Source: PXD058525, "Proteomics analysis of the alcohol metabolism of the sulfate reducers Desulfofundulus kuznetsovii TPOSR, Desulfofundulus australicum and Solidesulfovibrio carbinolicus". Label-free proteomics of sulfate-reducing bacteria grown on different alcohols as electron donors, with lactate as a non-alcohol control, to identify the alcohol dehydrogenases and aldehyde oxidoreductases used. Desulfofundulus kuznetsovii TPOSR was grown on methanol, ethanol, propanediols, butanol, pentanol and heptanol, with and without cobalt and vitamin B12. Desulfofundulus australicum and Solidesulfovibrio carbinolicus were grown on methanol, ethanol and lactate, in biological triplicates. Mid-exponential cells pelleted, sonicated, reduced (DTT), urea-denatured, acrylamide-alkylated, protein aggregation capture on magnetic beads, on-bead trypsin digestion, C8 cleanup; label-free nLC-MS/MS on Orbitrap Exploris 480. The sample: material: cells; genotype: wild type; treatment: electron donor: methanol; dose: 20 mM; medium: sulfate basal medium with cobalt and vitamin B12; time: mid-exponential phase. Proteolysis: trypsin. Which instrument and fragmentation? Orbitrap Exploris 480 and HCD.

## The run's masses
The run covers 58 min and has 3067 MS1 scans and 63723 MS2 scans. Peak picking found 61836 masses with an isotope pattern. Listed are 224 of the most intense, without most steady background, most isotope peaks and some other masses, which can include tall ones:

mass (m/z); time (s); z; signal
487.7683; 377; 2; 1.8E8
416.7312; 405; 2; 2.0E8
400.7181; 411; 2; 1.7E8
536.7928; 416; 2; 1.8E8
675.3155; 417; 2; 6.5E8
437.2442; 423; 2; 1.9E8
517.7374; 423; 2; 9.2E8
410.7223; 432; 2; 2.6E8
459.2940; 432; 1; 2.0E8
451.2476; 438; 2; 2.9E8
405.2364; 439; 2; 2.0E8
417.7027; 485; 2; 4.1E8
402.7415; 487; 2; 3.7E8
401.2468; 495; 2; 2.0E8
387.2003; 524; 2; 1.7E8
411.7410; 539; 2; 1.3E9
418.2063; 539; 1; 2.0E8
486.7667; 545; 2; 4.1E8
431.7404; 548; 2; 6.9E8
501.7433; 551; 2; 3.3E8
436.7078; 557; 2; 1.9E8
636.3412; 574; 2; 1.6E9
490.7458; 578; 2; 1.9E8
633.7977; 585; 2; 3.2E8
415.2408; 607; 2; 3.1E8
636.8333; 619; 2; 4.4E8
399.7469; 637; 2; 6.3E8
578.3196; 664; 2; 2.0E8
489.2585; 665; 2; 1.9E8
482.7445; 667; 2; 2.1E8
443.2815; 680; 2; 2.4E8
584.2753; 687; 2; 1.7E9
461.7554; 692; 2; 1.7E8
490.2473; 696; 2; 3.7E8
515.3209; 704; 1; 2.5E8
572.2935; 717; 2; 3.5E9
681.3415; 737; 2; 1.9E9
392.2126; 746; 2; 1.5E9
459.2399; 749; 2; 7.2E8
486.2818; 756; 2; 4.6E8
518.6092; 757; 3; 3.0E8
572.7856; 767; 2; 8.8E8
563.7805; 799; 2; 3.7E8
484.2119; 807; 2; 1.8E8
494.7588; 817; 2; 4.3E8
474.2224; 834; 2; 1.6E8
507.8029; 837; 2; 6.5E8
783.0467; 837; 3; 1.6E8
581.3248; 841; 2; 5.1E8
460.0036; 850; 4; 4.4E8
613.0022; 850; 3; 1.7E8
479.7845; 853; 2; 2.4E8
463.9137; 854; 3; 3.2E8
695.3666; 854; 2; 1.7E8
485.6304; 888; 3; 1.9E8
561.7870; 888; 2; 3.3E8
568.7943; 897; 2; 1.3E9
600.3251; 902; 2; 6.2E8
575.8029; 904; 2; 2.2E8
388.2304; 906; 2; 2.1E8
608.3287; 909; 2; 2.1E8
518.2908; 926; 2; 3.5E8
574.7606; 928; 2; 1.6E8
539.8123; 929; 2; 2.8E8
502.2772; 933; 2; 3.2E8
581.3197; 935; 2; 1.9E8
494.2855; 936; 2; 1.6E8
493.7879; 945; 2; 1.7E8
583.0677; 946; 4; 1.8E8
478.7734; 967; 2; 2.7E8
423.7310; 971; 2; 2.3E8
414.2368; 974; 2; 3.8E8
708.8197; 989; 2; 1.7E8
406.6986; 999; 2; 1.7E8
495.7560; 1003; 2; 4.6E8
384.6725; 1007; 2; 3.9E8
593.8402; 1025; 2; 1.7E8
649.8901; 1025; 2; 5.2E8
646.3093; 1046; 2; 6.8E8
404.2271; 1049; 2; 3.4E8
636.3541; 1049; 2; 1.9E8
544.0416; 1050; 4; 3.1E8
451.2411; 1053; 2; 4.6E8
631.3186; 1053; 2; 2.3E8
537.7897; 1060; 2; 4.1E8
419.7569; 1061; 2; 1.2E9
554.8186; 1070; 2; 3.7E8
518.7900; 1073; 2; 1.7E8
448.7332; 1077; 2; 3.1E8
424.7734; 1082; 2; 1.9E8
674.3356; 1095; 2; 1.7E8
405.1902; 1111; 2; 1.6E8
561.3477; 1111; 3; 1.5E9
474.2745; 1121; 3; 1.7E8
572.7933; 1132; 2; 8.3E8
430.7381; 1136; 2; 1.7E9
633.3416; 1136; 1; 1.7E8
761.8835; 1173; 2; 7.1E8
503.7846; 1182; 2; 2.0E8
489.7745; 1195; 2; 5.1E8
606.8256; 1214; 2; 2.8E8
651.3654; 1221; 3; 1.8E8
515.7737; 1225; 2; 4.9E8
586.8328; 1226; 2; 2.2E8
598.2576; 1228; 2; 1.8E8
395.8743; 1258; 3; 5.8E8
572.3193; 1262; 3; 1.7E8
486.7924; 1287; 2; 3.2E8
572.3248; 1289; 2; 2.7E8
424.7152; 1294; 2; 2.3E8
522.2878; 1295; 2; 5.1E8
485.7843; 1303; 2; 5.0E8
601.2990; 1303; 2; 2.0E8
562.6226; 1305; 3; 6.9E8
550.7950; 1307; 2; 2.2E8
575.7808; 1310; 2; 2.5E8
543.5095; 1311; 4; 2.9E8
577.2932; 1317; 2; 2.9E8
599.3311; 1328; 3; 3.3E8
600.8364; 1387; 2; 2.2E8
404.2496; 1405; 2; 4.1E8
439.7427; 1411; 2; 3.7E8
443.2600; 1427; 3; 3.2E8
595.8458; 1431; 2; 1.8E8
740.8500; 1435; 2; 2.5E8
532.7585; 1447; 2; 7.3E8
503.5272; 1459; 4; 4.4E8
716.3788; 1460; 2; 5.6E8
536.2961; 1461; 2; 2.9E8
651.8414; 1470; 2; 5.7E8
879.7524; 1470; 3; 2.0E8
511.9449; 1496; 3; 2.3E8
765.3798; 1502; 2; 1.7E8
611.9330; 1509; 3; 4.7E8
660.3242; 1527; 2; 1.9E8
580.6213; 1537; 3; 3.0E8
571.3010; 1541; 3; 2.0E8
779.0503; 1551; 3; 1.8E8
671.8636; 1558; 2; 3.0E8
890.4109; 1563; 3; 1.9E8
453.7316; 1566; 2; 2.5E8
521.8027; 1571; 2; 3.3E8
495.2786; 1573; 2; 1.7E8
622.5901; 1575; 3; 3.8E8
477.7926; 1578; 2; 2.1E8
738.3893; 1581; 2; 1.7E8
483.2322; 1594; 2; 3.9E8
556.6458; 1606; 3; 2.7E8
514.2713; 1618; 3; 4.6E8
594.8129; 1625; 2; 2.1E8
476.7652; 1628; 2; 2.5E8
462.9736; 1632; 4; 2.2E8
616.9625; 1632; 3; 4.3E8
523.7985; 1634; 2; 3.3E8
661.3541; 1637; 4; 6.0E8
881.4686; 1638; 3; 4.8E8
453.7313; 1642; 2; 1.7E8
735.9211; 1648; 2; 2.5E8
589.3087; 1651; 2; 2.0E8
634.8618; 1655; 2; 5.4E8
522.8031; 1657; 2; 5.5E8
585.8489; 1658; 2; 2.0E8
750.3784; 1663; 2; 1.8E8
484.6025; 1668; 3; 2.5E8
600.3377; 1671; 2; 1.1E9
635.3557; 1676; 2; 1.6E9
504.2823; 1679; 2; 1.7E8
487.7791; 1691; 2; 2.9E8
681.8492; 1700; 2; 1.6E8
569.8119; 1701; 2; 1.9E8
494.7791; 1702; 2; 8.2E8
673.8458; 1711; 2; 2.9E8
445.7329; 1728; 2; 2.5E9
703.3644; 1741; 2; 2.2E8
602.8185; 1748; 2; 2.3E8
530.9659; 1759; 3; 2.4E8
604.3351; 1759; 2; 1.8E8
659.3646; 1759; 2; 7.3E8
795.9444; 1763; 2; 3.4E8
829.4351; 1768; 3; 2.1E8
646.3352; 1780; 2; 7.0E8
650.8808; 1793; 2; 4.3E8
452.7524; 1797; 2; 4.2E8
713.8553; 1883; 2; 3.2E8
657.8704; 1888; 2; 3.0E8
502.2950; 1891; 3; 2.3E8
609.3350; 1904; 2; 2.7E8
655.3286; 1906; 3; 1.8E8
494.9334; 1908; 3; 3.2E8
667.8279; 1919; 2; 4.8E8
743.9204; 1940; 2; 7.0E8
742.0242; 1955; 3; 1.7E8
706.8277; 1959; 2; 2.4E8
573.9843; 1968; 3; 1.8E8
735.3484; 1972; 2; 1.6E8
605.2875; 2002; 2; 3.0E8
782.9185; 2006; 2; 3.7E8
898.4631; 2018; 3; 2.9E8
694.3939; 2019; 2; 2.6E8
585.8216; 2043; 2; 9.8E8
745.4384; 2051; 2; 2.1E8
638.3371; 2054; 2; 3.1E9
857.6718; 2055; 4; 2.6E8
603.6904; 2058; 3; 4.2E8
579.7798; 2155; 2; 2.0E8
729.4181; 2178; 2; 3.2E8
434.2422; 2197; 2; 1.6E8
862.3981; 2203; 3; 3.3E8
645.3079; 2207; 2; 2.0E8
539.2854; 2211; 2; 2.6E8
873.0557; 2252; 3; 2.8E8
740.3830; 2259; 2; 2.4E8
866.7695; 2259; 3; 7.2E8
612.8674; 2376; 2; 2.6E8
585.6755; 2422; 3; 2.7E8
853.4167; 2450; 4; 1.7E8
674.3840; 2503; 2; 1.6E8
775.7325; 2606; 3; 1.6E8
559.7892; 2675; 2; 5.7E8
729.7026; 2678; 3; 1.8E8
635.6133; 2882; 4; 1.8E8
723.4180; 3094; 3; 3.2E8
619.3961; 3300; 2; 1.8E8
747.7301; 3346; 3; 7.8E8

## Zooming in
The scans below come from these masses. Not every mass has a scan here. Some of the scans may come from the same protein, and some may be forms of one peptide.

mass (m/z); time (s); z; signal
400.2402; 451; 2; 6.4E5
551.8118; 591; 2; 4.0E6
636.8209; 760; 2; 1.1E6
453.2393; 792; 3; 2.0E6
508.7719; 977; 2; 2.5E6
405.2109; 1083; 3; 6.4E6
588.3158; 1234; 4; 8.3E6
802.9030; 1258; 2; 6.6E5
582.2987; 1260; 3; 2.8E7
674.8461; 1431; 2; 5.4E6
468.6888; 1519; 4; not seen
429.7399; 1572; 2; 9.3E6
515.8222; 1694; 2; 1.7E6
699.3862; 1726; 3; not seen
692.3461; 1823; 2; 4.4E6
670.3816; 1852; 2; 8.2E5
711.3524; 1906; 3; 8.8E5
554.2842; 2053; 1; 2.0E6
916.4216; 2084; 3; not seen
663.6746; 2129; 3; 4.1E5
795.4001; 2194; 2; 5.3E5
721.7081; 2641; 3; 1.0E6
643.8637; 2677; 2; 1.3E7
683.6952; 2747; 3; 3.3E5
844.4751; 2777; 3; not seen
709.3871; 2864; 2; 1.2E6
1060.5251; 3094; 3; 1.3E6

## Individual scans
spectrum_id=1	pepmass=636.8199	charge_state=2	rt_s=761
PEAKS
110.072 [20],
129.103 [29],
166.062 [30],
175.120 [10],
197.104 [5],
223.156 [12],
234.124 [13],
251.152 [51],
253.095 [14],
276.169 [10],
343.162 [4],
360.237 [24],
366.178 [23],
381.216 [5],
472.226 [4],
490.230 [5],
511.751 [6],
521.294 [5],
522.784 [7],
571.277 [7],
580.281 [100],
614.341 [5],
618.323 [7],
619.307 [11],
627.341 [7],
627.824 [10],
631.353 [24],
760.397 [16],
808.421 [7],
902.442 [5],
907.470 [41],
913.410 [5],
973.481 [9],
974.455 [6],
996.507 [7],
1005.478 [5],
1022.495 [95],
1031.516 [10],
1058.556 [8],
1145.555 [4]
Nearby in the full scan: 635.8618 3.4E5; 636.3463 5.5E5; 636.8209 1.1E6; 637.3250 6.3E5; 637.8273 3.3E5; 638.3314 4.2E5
Proposed peptide: no reliable match

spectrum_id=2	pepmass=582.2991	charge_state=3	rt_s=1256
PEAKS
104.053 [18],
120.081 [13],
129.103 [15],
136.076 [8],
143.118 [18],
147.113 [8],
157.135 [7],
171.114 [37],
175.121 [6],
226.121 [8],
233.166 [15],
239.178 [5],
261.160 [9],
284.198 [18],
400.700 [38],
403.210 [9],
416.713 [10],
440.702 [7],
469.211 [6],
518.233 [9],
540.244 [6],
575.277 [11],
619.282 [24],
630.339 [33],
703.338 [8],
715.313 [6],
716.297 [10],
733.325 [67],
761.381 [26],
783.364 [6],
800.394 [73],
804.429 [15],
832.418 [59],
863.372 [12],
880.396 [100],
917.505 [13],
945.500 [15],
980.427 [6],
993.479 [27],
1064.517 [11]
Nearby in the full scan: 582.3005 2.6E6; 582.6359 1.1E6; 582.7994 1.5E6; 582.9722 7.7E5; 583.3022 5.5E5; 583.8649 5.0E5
Proposed peptide: NRPVYMALPQDQANK [confident]
From: Indole-3-pyruvate decarboxylase (C3Y92_12130, A0A4P6HMI1, Solidesulfovibrio carbinolicus)
Labelled peaks: 800.394 y7; 832.418 b7; 400.700 y7²⁺; 630.339 b5; 761.381 b6; 104.053 immonium M; 129.103 y1-H2O; 945.500 b8; 917.505 a8; 575.277 y5; 416.713 b7²⁺; 261.160 y2; 226.121 int PQ; 703.338 y6; 136.076 immonium Y; 147.113 y1; 540.244 int PQDQA; 783.364 y7-NH3

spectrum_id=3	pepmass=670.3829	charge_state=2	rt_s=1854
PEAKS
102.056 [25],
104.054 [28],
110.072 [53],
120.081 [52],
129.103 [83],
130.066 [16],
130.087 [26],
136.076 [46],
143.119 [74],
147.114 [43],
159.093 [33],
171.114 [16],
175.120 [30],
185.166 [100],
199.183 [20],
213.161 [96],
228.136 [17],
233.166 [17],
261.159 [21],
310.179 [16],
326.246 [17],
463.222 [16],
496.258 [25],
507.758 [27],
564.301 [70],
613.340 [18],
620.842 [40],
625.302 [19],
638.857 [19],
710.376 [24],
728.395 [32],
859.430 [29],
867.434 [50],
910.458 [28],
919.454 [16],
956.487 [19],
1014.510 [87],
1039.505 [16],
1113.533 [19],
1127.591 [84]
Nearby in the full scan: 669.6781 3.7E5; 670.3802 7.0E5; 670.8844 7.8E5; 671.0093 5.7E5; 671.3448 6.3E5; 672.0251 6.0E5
Proposed peptide: VLLFNKEWYK [probable]
From: AlgX/AlgJ SGNH hydrolase-like domain-containing protein (C3Y92_10845, A0A4V0YQW2, Solidesulfovibrio carbinolicus)
Labelled peaks: 185.166 a2; 213.161 b2; 1014.510 y7; 1127.591 y8; 129.103 y1-H2O; 564.301 y8²⁺; 120.081 immonium F; 867.434 y6; 136.076 immonium Y; 147.114 y1; 620.842 y9²⁺; 159.093 immonium W; 507.758 y7²⁺; 130.087 y1-NH3; 496.258 y3; 102.056 immonium E; 261.159 int LF; 625.302 y4; 326.246 b3; 233.166 int LF-CO; 310.179 y2

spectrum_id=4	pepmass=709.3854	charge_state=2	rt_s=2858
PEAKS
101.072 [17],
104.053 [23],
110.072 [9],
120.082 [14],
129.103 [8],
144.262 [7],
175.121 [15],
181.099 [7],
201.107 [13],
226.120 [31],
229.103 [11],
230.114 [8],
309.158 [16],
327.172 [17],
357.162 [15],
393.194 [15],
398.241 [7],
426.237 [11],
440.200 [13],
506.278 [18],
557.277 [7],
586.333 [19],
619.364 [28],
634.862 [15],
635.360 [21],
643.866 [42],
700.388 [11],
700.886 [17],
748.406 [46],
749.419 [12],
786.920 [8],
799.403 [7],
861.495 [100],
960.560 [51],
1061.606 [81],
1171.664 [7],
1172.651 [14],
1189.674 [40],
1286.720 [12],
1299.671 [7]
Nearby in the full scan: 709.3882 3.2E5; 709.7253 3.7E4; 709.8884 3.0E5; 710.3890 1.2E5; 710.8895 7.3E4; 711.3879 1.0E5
Proposed peptide: MPQTVIELLMSR [confident]
From: Indole-3-pyruvate decarboxylase (C3Y92_12130, A0A4P6HMI1, Solidesulfovibrio carbinolicus)
Labelled peaks: 861.495 y7; 1061.606 y9; 960.560 y8; 748.406 y6; 643.866 y11²⁺; 1189.674 y10; 226.120 int PQ; 619.364 y5; 104.053 immonium M; 635.360 y11-NH3²⁺; 586.333 y10-H2O²⁺; 506.278 y4; 700.886 p-H2O²⁺ M+1; 101.072 immonium Q; 357.162 b3; 175.121 y1; 393.194 y3; 634.862 y11-H2O²⁺; 1172.651 y10-NH3; 440.200 b4-H2O; 201.107 a2; 1286.720 y11; 426.237 int PQTV; 229.103 b2; 700.388 p-H2O²⁺; 230.114 int QT; 1171.664 y10-H2O; 799.403 b7; 557.277 b5

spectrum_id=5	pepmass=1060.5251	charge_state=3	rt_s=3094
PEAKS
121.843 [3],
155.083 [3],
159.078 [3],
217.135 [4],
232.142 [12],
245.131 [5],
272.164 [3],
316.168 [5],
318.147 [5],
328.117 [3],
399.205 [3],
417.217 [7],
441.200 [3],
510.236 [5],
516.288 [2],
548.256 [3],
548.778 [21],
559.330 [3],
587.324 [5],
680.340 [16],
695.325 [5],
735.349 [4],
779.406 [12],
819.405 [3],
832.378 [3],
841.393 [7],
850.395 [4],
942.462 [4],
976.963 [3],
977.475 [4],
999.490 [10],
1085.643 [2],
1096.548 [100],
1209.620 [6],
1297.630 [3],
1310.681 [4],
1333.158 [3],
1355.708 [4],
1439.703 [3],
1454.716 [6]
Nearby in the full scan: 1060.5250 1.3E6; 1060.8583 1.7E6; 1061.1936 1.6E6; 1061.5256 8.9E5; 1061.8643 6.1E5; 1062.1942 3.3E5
Proposed peptide: TGLPFATMFMDKTALDETLPGYVGLYDGR [confident]
From: Indole-3-pyruvate decarboxylase (C3Y92_12130, A0A4P6HMI1, Solidesulfovibrio carbinolicus)
Labelled peaks: 1096.548 y10; 548.778 y10²⁺; 680.340 y6; 232.142 y2; 779.406 y7; 999.490 y9; 417.217 int PFAT; 1209.620 y11; 1454.716 y26²⁺; 316.168 int PFA; 510.236 y4; 245.131 int PF; 318.147 int PGY; 695.325 int PFATMF; 587.324 b6; 1310.681 y12; 977.475 b18-NH3²⁺; 942.462 y8; 217.135 int PF-CO; 548.256 int PFATM; 155.083 int PG; 559.330 a6; 976.963 b18-H2O²⁺; 1439.703 y13; 159.078 b2; 272.164 b3; 819.405 b8; 516.288 b5

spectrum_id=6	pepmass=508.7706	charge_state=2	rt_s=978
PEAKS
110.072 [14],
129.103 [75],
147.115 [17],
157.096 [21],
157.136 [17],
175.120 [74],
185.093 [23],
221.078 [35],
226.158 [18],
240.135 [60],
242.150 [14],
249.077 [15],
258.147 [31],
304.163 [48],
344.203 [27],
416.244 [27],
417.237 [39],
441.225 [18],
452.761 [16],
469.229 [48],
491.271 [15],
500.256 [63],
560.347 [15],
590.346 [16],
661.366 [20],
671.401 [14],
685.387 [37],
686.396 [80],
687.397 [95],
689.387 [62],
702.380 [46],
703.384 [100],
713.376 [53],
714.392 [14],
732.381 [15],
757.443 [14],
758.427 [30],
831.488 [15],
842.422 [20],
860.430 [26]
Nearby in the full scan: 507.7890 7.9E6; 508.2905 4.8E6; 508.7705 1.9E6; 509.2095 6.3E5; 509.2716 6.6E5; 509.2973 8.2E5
Proposed peptide: RQWLEER [possible]
From: AlgX/AlgJ SGNH hydrolase-like domain-containing protein (C3Y92_10845, A0A4V0YQW2, Solidesulfovibrio carbinolicus), if the peptide is right
Labelled peaks: 175.120 y1; 500.256 p-NH3²⁺; 713.376 b5; 304.163 y2; 860.430 y6; 842.422 b6

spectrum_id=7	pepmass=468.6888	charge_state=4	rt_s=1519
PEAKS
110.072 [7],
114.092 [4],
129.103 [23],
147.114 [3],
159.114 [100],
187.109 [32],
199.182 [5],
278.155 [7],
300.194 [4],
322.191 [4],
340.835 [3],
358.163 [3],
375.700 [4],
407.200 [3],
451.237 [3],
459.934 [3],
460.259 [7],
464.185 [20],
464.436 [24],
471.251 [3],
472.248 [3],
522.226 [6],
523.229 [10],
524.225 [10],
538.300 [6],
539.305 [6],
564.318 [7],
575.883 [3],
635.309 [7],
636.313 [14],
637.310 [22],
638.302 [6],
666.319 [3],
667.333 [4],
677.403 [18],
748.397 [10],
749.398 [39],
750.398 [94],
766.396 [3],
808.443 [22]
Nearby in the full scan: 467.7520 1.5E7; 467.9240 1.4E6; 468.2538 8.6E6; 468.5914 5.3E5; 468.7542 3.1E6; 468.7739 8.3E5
Proposed peptide: no reliable match

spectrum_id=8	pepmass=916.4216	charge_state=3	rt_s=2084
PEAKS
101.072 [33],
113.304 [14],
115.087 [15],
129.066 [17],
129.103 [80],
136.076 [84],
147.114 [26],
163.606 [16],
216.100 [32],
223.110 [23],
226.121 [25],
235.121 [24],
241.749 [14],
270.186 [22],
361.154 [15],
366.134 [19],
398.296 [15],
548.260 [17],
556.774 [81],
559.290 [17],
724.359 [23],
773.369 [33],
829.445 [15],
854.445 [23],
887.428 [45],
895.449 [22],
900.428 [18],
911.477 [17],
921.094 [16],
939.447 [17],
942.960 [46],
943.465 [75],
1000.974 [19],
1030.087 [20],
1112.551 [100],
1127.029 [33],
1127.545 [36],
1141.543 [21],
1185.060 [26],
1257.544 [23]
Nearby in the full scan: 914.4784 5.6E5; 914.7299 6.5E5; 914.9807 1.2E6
Proposed peptide: GASYDGPVDPHYFEVPQYSFTGNAK selected as M+1 [probable]
From: AlgX/AlgJ SGNH hydrolase-like domain-containing protein (C3Y92_10845, A0A4V0YQW2, Solidesulfovibrio carbinolicus)
Labelled peaks: 1112.551 y10; 136.076 immonium Y; 556.774 y10²⁺; 129.103 y1-H2O; 943.465 y16²⁺ M+1; 942.960 y16²⁺; 887.428 y8; 101.072 a2; 1127.029 y20²⁺; 773.369 int PHYFEV; 216.100 b3; 147.114 y1; 226.121 int PQ; 235.121 int PH; 724.359 y7; 1257.544 y22-NH3²⁺; 548.260 y10-NH3²⁺; 129.066 b2; 361.154 b4-H2O

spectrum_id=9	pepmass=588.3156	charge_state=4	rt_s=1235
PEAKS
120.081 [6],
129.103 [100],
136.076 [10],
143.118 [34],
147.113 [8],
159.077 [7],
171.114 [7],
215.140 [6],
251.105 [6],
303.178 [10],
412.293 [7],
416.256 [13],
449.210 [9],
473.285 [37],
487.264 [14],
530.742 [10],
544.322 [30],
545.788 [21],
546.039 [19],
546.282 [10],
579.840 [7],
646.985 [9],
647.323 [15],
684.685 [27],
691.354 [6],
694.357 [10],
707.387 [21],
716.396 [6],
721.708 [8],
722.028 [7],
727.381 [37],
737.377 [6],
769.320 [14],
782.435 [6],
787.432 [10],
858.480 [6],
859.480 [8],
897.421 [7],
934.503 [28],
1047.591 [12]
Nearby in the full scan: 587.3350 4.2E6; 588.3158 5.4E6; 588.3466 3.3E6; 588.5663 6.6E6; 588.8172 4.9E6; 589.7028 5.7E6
Proposed peptide: none found

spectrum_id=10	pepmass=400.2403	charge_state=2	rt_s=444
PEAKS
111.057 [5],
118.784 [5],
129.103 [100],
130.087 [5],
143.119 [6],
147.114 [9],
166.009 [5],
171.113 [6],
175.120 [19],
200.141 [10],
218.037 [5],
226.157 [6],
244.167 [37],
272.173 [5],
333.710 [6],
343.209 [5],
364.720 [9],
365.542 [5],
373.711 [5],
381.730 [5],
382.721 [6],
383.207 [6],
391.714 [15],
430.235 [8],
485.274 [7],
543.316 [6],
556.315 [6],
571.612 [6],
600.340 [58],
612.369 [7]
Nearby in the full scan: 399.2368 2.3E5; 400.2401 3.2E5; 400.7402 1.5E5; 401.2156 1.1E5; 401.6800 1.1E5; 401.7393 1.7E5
Proposed peptide: AKGLGEPK [confident]
From: Indole-3-pyruvate decarboxylase (C3Y92_12130, A0A4P6HMI1, Solidesulfovibrio carbinolicus)
Labelled peaks: 129.103 y1-H2O; 600.340 y6; 244.167 y2; 200.141 b2; 147.114 y1; 364.720 y7²⁺; 430.235 y4; 543.316 y5; 556.315 b6; 226.157 y2-H2O; 130.087 y1-NH3

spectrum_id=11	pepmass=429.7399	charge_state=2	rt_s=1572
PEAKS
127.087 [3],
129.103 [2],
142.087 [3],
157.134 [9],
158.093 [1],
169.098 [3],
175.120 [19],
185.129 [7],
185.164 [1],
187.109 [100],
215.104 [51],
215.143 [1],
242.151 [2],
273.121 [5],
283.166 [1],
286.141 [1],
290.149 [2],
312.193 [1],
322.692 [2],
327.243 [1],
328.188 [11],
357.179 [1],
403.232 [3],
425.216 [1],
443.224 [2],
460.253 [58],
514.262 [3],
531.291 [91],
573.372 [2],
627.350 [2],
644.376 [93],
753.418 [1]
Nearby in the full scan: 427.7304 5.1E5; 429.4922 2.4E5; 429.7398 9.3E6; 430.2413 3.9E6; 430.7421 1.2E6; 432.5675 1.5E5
Proposed peptide: DVLAGLDR [confident]
From: Indole-3-pyruvate decarboxylase (C3Y92_12130, A0A4P6HMI1, Solidesulfovibrio carbinolicus)
Labelled peaks: 187.109 a2; 644.376 y6; 531.291 y5; 460.253 y4; 215.104 b2; 175.120 y1; 328.188 b3; 157.134 int LA-CO; 185.129 int LA; 273.121 y2-NH3; 403.232 y3; 514.262 y5-NH3; 443.224 y4-NH3; 290.149 y2; 627.350 y6-NH3; 242.151 int LAG; 322.692 y6²⁺; 357.179 int AGLD; 286.141 int GLD; 158.093 y1-NH3

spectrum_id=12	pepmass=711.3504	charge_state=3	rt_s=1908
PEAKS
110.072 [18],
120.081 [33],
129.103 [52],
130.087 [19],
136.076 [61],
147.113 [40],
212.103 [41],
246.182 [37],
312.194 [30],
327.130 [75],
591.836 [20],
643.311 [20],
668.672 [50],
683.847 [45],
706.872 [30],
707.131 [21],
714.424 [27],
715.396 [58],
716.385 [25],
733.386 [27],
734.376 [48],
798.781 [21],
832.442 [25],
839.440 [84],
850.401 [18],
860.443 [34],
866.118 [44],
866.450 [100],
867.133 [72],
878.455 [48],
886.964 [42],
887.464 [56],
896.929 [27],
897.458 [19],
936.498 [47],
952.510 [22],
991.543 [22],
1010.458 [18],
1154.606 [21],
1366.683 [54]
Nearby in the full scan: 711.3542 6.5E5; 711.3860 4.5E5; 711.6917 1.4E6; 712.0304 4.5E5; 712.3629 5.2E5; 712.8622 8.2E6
Proposed peptide: GAPNDPITPDYLYPRWEK [probable]
From: Indole-3-pyruvate decarboxylase (C3Y92_12130, A0A4P6HMI1, Solidesulfovibrio carbinolicus)
Labelled peaks: 839.440 y13²⁺; 327.130 int PND; 136.076 immonium Y; 715.396 y5; 1366.683 y10; 129.103 y1-H2O; 668.672 y16³⁺; 734.376 y11²⁺; 878.455 y6; 683.847 y10²⁺; 147.113 y1; 860.443 y6-H2O; 312.194 int PIT; 991.543 y7; 1154.606 y8; 130.087 y1-NH3

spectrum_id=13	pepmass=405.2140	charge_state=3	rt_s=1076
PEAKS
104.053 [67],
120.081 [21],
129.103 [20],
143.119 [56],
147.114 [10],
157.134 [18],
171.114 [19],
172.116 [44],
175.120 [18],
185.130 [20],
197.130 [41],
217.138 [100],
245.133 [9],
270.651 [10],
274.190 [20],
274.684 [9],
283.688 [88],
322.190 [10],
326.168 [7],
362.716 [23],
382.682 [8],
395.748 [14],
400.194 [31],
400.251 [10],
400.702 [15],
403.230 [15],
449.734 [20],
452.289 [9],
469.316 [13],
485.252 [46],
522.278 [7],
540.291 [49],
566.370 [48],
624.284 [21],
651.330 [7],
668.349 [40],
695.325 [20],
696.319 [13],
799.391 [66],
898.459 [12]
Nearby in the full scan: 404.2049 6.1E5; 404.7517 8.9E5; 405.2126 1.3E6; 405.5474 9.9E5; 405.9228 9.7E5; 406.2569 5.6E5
Proposed peptide: MIAVMQHEVR [confident]
From: Indole-3-pyruvate decarboxylase (C3Y92_12130, A0A4P6HMI1, Solidesulfovibrio carbinolicus)
Labelled peaks: 217.138 a2; 104.053 immonium M; 799.391 y6; 143.119 int AV-CO; 540.291 y4; 485.252 y8²⁺; 668.349 y5; 400.194 y6²⁺; 449.734 y7²⁺; 185.130 int IA; 274.190 y2; 171.114 int AV; 157.134 int IA-CO; 175.120 y1; 403.230 y3; 898.459 y7; 270.651 y4²⁺; 245.133 b2; 651.330 y5-NH3; 326.168 y5-NH3²⁺; 522.278 y4-H2O

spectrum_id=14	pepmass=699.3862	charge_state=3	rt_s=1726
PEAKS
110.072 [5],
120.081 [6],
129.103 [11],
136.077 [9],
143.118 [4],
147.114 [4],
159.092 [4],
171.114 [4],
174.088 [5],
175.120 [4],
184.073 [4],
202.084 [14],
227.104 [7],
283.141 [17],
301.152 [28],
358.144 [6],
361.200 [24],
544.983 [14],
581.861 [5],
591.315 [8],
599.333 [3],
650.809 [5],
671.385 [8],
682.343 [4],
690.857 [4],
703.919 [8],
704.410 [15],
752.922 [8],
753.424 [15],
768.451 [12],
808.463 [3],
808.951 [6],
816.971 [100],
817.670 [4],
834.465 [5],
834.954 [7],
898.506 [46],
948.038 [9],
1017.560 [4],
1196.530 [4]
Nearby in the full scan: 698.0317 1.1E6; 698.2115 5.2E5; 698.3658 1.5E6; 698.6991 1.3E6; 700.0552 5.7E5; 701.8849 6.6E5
Proposed peptide: NSVYPEMLPEALRPVRPK [probable]
From: AlgX/AlgJ SGNH hydrolase-like domain-containing protein (C3Y92_10845, A0A4V0YQW2, Solidesulfovibrio carbinolicus)
Labelled peaks: 816.971 y14²⁺; 898.506 y15²⁺; 301.152 b3; 283.141 b3-H2O; 202.084 b2; 768.451 y13²⁺; 129.103 y1-H2O; 136.077 immonium Y; 948.038 y16²⁺; 703.919 y12²⁺; 227.104 int PE; 358.144 int PEM; 581.861 y10²⁺; 174.088 a2; 147.114 y1; 184.073 b2-H2O; 808.463 y14-NH3²⁺

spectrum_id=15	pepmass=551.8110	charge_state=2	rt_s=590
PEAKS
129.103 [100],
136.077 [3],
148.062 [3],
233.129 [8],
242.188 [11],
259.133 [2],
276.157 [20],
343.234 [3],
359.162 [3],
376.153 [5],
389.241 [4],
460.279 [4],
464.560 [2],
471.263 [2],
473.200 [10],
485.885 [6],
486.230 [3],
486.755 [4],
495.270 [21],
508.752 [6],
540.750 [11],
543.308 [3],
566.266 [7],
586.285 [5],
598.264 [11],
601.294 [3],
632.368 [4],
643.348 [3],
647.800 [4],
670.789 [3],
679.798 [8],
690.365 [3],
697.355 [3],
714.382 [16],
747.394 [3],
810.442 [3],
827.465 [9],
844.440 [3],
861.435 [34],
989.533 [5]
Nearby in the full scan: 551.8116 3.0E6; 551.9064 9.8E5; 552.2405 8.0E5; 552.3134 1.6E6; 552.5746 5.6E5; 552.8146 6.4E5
Proposed peptide: IKNDTAAIKE [confident]
From: AlgX/AlgJ SGNH hydrolase-like domain-containing protein (C3Y92_10845, A0A4V0YQW2, Solidesulfovibrio carbinolicus)
Labelled peaks: 861.435 y8; 495.270 y9²⁺; 276.157 y2; 714.382 b7; 242.188 b2; 827.465 b8; 989.533 y9; 389.241 y3; 632.368 y6; 486.755 y9-NH3²⁺; 460.279 y4; 747.394 y7; 148.062 y1; 697.355 b7-NH3; 643.348 b6; 810.442 b8-NH3; 471.263 b4; 259.133 y2-NH3

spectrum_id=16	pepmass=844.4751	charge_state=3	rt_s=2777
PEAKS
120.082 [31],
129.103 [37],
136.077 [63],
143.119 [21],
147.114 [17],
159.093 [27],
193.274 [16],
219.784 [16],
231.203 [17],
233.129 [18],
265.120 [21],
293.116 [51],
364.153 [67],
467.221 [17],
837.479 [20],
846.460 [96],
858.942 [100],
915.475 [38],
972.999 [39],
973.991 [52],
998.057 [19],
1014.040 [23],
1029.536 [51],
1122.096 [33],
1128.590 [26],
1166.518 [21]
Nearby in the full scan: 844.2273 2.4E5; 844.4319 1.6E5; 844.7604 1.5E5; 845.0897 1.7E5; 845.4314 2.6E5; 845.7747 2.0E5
Proposed peptide: no reliable match

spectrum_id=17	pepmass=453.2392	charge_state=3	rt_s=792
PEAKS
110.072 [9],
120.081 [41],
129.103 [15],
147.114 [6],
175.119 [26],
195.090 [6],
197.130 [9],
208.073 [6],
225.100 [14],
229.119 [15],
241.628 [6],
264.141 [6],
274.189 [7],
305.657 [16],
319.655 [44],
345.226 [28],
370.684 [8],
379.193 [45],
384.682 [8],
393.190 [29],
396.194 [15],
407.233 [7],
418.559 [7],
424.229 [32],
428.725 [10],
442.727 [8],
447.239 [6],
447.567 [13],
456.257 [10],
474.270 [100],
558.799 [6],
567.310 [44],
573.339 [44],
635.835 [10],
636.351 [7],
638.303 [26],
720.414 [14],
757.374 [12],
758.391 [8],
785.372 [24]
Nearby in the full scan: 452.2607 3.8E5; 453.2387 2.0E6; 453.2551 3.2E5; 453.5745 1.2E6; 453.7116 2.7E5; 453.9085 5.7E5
Proposed peptide: SHREQFVEAVR [confident]
From: AlgX/AlgJ SGNH hydrolase-like domain-containing protein (C3Y92_10845, A0A4V0YQW2, Solidesulfovibrio carbinolicus)
Labelled peaks: 474.270 y4; 319.655 b5²⁺; 573.339 y5; 567.310 y9²⁺; 120.081 immonium F; 424.229 y10³⁺; 393.190 b6²⁺; 345.226 y3; 638.303 b5; 175.119 y1; 785.372 b6; 229.119 int VE; 225.100 b2; 720.414 y6; 447.567 p-NH3³⁺; 757.374 a6; 456.257 y4-H2O; 635.835 y10²⁺; 110.072 immonium H; 442.727 b7²⁺; 274.189 y2; 447.239 p-H2O³⁺; 558.799 y9-NH3²⁺

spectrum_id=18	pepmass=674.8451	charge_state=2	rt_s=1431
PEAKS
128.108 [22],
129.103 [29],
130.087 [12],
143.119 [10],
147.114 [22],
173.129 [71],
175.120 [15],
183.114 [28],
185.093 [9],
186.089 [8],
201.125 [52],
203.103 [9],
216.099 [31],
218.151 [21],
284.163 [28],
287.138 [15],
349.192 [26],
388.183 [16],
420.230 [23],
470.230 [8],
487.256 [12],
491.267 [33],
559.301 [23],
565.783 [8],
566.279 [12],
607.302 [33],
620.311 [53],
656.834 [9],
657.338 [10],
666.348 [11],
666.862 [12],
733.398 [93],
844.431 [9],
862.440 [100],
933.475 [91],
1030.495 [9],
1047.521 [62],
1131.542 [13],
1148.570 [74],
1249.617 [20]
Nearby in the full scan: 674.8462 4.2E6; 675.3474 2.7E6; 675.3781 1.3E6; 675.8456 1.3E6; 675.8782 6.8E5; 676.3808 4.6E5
Proposed peptide: VTTNAELEAAMAK [confident]
From: Indole-3-pyruvate decarboxylase (C3Y92_12130, A0A4P6HMI1, Solidesulfovibrio carbinolicus)
Labelled peaks: 862.440 y8; 733.398 y7; 933.475 y9; 1148.570 y11; 173.129 a2; 1047.521 y10; 620.311 y6; 201.125 b2; 491.267 y5; 216.099 int TN; 129.103 y1-H2O; 183.114 b2-H2O; 284.163 b3-H2O; 349.192 y3; 420.230 y4; 147.114 y1; 218.151 y2; 1249.617 y12; 388.183 int TTNA; 287.138 int TNA; 1131.542 b11; 487.256 b5; 566.279 y11-NH3²⁺; 130.087 y1-NH3; 185.093 int TT-H2O; 203.103 int TT; 844.431 y8-H2O; 1030.495 y10-NH3; 470.230 b5-NH3; 565.783 y11-H2O²⁺; 186.089 int NA

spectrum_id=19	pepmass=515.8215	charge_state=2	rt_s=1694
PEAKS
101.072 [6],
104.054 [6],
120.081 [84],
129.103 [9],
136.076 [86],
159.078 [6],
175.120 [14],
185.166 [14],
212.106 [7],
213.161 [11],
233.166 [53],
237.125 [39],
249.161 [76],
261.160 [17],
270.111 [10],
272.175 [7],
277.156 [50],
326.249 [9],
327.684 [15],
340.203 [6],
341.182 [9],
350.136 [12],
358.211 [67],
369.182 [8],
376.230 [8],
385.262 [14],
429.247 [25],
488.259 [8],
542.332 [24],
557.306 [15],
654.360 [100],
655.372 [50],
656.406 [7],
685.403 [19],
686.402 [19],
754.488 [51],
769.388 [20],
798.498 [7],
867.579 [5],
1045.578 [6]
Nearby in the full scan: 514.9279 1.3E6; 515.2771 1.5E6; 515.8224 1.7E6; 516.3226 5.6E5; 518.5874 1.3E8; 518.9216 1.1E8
Proposed peptide: YLVILAPNK [confident]
From: AlgX/AlgJ SGNH hydrolase-like domain-containing protein (C3Y92_10845, A0A4V0YQW2, Solidesulfovibrio carbinolicus)
Labelled peaks: 136.076 immonium Y; 249.161 a2; 358.211 y3; 754.488 y7; 277.156 b2; 429.247 y4; 542.332 y5; 261.160 y2; 185.166 int LV-CO; 213.161 int LV; 341.182 y3-NH3; 129.103 y1-H2O; 326.249 int LVI; 376.230 b3; 212.106 int PN; 340.203 y3-H2O; 867.579 y8

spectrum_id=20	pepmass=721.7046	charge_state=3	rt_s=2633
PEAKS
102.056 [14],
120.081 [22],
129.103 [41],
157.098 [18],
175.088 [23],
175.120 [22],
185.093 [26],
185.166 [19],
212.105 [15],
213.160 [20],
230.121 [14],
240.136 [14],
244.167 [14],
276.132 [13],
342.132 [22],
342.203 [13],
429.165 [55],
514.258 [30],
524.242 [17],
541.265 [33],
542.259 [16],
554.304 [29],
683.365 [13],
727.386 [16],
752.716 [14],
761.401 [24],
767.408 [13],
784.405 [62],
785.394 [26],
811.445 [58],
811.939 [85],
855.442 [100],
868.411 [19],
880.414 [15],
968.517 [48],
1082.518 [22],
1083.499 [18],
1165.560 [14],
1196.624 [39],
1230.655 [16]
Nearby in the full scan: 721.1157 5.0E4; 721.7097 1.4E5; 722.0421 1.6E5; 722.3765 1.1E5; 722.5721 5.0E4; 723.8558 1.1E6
Proposed peptide: SPEDLPAASVDLLATELEHR [confident]
From: AlgX/AlgJ SGNH hydrolase-like domain-containing protein (C3Y92_10845, A0A4V0YQW2, Solidesulfovibrio carbinolicus)
Labelled peaks: 855.442 y7; 784.405 y6; 811.445 y15²⁺; 429.165 b4; 968.517 y8; 1196.624 y10; 541.265 int PAASVD; 514.258 a5; 554.304 y4; 185.093 b2; 342.132 int PED; 175.120 y1; 1082.518 b11; 868.411 b9; 157.098 a2; 524.242 b5-H2O; 542.259 b5; 727.386 y13²⁺; 212.105 y3-H2O²⁺; 102.056 immonium E; 240.136 int PAA; 342.203 int DLL; 683.365 y12-NH3²⁺

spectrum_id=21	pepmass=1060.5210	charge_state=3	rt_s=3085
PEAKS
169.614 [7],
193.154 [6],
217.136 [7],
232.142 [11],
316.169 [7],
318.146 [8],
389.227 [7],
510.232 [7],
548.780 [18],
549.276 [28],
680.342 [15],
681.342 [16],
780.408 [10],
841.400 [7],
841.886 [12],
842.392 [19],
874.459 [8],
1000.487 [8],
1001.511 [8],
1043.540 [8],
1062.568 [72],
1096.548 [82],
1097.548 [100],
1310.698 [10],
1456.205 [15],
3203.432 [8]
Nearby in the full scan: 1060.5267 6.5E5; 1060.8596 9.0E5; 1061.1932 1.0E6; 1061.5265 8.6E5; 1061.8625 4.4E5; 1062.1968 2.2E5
Same precursor as scan 5 and at about the same time. Recurring here: scan 5's y2, y4, y6, y10, y10²⁺ and y12.
Proposed peptide: TGLPFATMFMDKTALDETLPGYVGLYDGR [possible]
From: Indole-3-pyruvate decarboxylase (C3Y92_12130, A0A4P6HMI1, Solidesulfovibrio carbinolicus), if the peptide is right
Labelled peaks: 1097.548 y10 M+1; 1096.548 y10; 548.780 y10²⁺; 680.342 y6; 232.142 y2; 1310.698 y12; 318.146 int PGY; 316.169 int PFA; 510.232 y4

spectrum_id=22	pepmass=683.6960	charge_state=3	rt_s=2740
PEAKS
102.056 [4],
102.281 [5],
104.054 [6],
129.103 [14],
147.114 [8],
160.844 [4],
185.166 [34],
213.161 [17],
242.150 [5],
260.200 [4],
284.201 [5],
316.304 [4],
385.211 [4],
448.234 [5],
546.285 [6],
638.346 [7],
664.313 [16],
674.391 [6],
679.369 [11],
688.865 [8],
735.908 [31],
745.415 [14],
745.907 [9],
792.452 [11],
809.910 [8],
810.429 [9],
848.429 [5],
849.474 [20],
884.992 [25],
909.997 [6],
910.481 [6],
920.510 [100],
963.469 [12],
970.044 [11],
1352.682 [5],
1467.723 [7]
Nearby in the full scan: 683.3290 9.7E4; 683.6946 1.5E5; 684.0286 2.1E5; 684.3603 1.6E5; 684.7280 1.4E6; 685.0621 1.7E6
Proposed peptide: ETSLEITALKDALSEAMAR [confident]
From: Glutamate dehydrogenase (C3Y92_09765, A0A4P6HLM4, Solidesulfovibrio carbinolicus)
Labelled peaks: 664.313 y6; 745.415 y14²⁺; 963.469 y9; 688.865 y13²⁺; 638.346 y12²⁺; 909.997 y17²⁺; 546.285 y10²⁺; 104.054 immonium M; 448.234 y4; 848.429 y8; 102.056 a1

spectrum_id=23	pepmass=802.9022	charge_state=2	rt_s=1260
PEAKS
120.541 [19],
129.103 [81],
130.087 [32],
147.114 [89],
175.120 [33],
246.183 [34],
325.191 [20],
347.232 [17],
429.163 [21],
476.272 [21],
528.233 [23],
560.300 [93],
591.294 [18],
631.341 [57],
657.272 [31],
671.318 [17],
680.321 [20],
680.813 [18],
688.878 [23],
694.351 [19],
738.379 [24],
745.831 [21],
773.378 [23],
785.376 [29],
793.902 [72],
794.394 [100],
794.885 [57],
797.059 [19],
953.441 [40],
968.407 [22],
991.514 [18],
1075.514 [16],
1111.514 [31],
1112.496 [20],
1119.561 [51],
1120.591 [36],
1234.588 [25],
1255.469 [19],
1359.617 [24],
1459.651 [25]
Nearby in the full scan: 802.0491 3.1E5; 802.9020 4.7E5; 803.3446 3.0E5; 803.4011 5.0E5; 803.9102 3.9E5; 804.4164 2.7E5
Proposed peptide: EAGIDPDRQEFTVK [likely]
From: Glutamate dehydrogenase (C3Y92_09765, A0A4P6HLM4, Solidesulfovibrio carbinolicus), if the peptide is right
Labelled peaks: 794.394 p-NH3²⁺; 560.300 y9²⁺; 147.114 y1; 129.103 y1-H2O; 793.902 p-H2O²⁺; 1119.561 y9; 246.183 y2; 130.087 y1-NH3; 1111.514 b10; 1234.588 y10; 1359.617 b12; 738.379 y13²⁺; 680.321 b12²⁺; 694.351 y12-NH3²⁺; 671.318 b12-H2O²⁺; 347.232 y3

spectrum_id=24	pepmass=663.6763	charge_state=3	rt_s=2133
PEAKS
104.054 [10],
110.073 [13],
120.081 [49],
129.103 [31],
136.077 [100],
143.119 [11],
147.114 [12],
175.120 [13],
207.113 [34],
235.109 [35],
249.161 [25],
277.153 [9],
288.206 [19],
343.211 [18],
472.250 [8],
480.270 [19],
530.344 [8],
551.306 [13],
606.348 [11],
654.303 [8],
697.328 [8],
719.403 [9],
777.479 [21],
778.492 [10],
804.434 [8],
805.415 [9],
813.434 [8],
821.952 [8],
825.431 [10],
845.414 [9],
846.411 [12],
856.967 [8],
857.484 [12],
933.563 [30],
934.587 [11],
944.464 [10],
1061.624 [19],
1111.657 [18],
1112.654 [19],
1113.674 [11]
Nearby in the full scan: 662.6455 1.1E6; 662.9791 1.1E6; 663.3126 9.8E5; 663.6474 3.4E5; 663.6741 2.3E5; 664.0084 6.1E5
Proposed peptide: YAFSMDNVQGVLLAHPAR [confident]
From: Glutamate dehydrogenase (C3Y92_09765, A0A4P6HLM4, Solidesulfovibrio carbinolicus)
Labelled peaks: 136.077 immonium Y; 120.081 immonium F; 235.109 b2; 207.113 a2; 933.563 y9; 777.479 y7; 1061.624 y10; 480.270 y4; 343.211 y3; 551.306 y5; 110.073 immonium H; 175.120 y1; 104.054 immonium M; 804.434 y15²⁺

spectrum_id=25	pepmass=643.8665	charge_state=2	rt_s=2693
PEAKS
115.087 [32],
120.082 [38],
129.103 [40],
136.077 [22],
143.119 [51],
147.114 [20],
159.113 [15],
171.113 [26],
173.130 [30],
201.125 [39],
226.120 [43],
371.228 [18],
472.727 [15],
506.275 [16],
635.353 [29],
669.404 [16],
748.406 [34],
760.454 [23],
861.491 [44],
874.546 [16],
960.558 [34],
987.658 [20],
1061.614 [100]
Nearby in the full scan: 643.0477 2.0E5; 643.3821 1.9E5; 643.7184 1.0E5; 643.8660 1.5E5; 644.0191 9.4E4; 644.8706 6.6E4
Against scan 4, this peptide measures about 131.04 Da lighter. Shared peaks include that scan's y4, y6, y7, y8 and y9. Shifted by that mass: scan 4's b3 to 226.120 (b2 here).
Proposed peptide: PQTVIELLMSR [confident]
From: Indole-3-pyruvate decarboxylase (C3Y92_12130, A0A4P6HMI1, Solidesulfovibrio carbinolicus)
Labelled peaks: 1061.614 y9; 861.491 y7; 226.120 b2; 201.125 int TV; 960.558 y8; 748.406 y6; 173.130 int TV-CO; 635.353 p-NH3²⁺; 506.275 y4

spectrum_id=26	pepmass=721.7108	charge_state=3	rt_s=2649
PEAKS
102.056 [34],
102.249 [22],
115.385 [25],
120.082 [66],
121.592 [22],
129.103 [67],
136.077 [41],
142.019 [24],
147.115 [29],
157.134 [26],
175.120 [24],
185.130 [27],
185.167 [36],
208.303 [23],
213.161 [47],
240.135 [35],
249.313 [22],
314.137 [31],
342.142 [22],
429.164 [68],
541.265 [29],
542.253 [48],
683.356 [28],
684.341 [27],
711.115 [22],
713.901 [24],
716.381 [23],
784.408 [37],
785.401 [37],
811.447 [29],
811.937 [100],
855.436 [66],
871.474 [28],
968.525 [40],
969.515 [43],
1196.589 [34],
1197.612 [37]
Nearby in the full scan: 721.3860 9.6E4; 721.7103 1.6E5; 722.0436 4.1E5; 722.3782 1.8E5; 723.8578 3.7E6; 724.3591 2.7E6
Same precursor as scan 20 and at about the same time. Shared peaks include that scan's b4, b5, y1, y6, y7, y8 and y15²⁺.
Proposed peptide: SPEDLPAASVDLLATELEHR [probable]
From: AlgX/AlgJ SGNH hydrolase-like domain-containing protein (C3Y92_10845, A0A4V0YQW2, Solidesulfovibrio carbinolicus)
Labelled peaks: 429.164 b4; 855.436 y7; 542.253 b5; 968.525 y8; 784.408 y6; 240.135 int PAA; 102.056 immonium E; 314.137 b3; 811.447 y15²⁺; 541.265 int PAASVD; 683.356 y5; 175.120 y1

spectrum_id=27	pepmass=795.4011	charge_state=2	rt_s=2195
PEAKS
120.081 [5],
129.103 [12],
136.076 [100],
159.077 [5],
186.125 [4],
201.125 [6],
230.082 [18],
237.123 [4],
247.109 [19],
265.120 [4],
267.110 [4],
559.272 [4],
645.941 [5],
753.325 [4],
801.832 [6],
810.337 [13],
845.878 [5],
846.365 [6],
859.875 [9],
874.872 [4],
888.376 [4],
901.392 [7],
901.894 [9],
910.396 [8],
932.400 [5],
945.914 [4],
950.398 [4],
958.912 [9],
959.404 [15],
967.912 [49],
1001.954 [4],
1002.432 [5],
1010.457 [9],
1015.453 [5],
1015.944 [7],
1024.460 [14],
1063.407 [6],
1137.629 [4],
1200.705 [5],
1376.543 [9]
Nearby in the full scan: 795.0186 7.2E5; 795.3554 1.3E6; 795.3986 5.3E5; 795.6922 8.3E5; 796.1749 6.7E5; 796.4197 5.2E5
Proposed peptide: EHWLFLAQDGAFR [possible]; KSDSHLDFDLDAVK [unlikely]
Another sequence also explains some of the peaks.
From: AlgX/AlgJ SGNH hydrolase-like domain-containing protein (C3Y92_10845, A0A4V0YQW2, Solidesulfovibrio carbinolicus), if the peptide is right
Labelled peaks for the first candidate: 120.081 immonium F; 267.110 b2

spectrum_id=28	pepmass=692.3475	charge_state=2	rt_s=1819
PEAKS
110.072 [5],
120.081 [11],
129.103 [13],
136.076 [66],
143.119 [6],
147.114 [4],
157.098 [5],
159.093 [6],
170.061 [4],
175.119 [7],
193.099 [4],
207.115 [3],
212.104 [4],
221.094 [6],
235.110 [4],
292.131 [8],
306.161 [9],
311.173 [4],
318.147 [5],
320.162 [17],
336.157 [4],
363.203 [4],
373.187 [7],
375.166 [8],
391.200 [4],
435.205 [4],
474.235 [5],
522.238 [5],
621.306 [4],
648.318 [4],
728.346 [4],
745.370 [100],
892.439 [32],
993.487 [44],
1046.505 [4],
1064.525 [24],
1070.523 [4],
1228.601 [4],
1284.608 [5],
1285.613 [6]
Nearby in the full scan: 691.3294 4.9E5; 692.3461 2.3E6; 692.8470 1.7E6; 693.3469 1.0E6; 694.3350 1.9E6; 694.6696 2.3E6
Proposed peptide: VGYATFPNVEMR [confident]
From: Indole-3-pyruvate decarboxylase (C3Y92_12130, A0A4P6HMI1, Solidesulfovibrio carbinolicus)
Labelled peaks: 745.370 y6; 136.076 immonium Y; 993.487 y8; 892.439 y7; 1064.525 y9; 320.162 b3; 129.103 a2; 120.081 immonium F; 306.161 y2; 292.131 int GYA; 373.187 y6²⁺; 175.119 y1; 1285.613 y11 M+1; 221.094 int GY; 1284.608 y11; 474.235 b5-H2O; 318.147 int YAT-H2O; 157.098 b2; 235.110 int YA; 193.099 int GY-CO; 1046.505 y9-H2O; 363.203 a4; 212.104 int PN; 621.306 b6-H2O; 435.205 y3; 648.318 y5; 311.173 int PNV; 336.157 int YAT; 391.200 b4; 728.346 y6-NH3; 207.115 int YA-CO

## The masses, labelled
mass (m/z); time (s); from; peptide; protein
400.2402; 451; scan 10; AKGLGEPK; Indole-3-pyruvate decarboxylase (A0A4P6HMI1)
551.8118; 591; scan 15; IKNDTAAIKE; AlgX/AlgJ SGNH hydrolase-like domain-containing protein (A0A4V0YQW2)
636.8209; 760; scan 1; unlabelled; -
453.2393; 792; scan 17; SHREQFVEAVR; AlgX/AlgJ SGNH hydrolase-like domain-containing protein (A0A4V0YQW2)
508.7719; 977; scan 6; RQWLEER (uncertain); AlgX/AlgJ SGNH hydrolase-like domain-containing protein (A0A4V0YQW2), if the peptide is right
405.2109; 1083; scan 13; MIAVMQHEVR; Indole-3-pyruvate decarboxylase (A0A4P6HMI1)
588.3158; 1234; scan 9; unlabelled; -
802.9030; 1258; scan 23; EAGIDPDRQEFTVK (uncertain); Glutamate dehydrogenase (A0A4P6HLM4), if the peptide is right
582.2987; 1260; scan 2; NRPVYMALPQDQANK; Indole-3-pyruvate decarboxylase (A0A4P6HMI1)
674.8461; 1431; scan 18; VTTNAELEAAMAK; Indole-3-pyruvate decarboxylase (A0A4P6HMI1)
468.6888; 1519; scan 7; unlabelled; -
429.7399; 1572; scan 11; DVLAGLDR; Indole-3-pyruvate decarboxylase (A0A4P6HMI1)
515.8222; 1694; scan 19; YLVILAPNK; AlgX/AlgJ SGNH hydrolase-like domain-containing protein (A0A4V0YQW2)
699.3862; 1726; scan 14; NSVYPEMLPEALRPVRPK; AlgX/AlgJ SGNH hydrolase-like domain-containing protein (A0A4V0YQW2)
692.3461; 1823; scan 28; VGYATFPNVEMR; Indole-3-pyruvate decarboxylase (A0A4P6HMI1)
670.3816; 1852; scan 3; VLLFNKEWYK; AlgX/AlgJ SGNH hydrolase-like domain-containing protein (A0A4V0YQW2)
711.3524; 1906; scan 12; GAPNDPITPDYLYPRWEK; Indole-3-pyruvate decarboxylase (A0A4P6HMI1)
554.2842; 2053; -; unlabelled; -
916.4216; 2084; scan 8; GASYDGPVDPHYFEVPQYSFTGNAK selected as M+1; AlgX/AlgJ SGNH hydrolase-like domain-containing protein (A0A4V0YQW2)
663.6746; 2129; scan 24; YAFSMDNVQGVLLAHPAR; Glutamate dehydrogenase (A0A4P6HLM4)
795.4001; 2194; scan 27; EHWLFLAQDGAFR (only a guess); AlgX/AlgJ SGNH hydrolase-like domain-containing protein (A0A4V0YQW2), if the peptide is right
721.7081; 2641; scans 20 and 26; SPEDLPAASVDLLATELEHR; AlgX/AlgJ SGNH hydrolase-like domain-containing protein (A0A4V0YQW2)
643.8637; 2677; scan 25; PQTVIELLMSR; Indole-3-pyruvate decarboxylase (A0A4P6HMI1)
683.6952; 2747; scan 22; ETSLEITALKDALSEAMAR; Glutamate dehydrogenase (A0A4P6HLM4)
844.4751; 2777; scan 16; unlabelled; -
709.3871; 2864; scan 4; MPQTVIELLMSR; Indole-3-pyruvate decarboxylase (A0A4P6HMI1)
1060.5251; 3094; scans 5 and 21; TGLPFATMFMDKTALDETLPGYVGLYDGR; Indole-3-pyruvate decarboxylase (A0A4P6HMI1)

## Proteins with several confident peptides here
- Scans 2, 4, 5, 10, 11, 12, 13, 18, 25 and 28: 10 peptides of Indole-3-pyruvate decarboxylase (C3Y92_12130, A0A4P6HMI1, Solidesulfovibrio carbinolicus). These scans cover residues 1-12, 158-172, 233-261, 301-330, 342-367 and 500-512 of its 550 residues. Scan 21 may belong here too.
- Scans 3, 8, 14, 15, 17, 19, 20 and 26: 7 peptides of AlgX/AlgJ SGNH hydrolase-like domain-containing protein (C3Y92_10845, A0A4V0YQW2, Solidesulfovibrio carbinolicus). These scans cover residues 127-146, 157-194, 283-292, 295-319 and 393-402 of its 402 residues. Scans 6 and 27 may belong here too.
- Scans 22 and 24: 2 peptides of Glutamate dehydrogenase (C3Y92_09765, A0A4P6HLM4, Solidesulfovibrio carbinolicus). These scans cover residues 323-340 and 847-865 of its 1001 residues. Scan 23 may belong here too.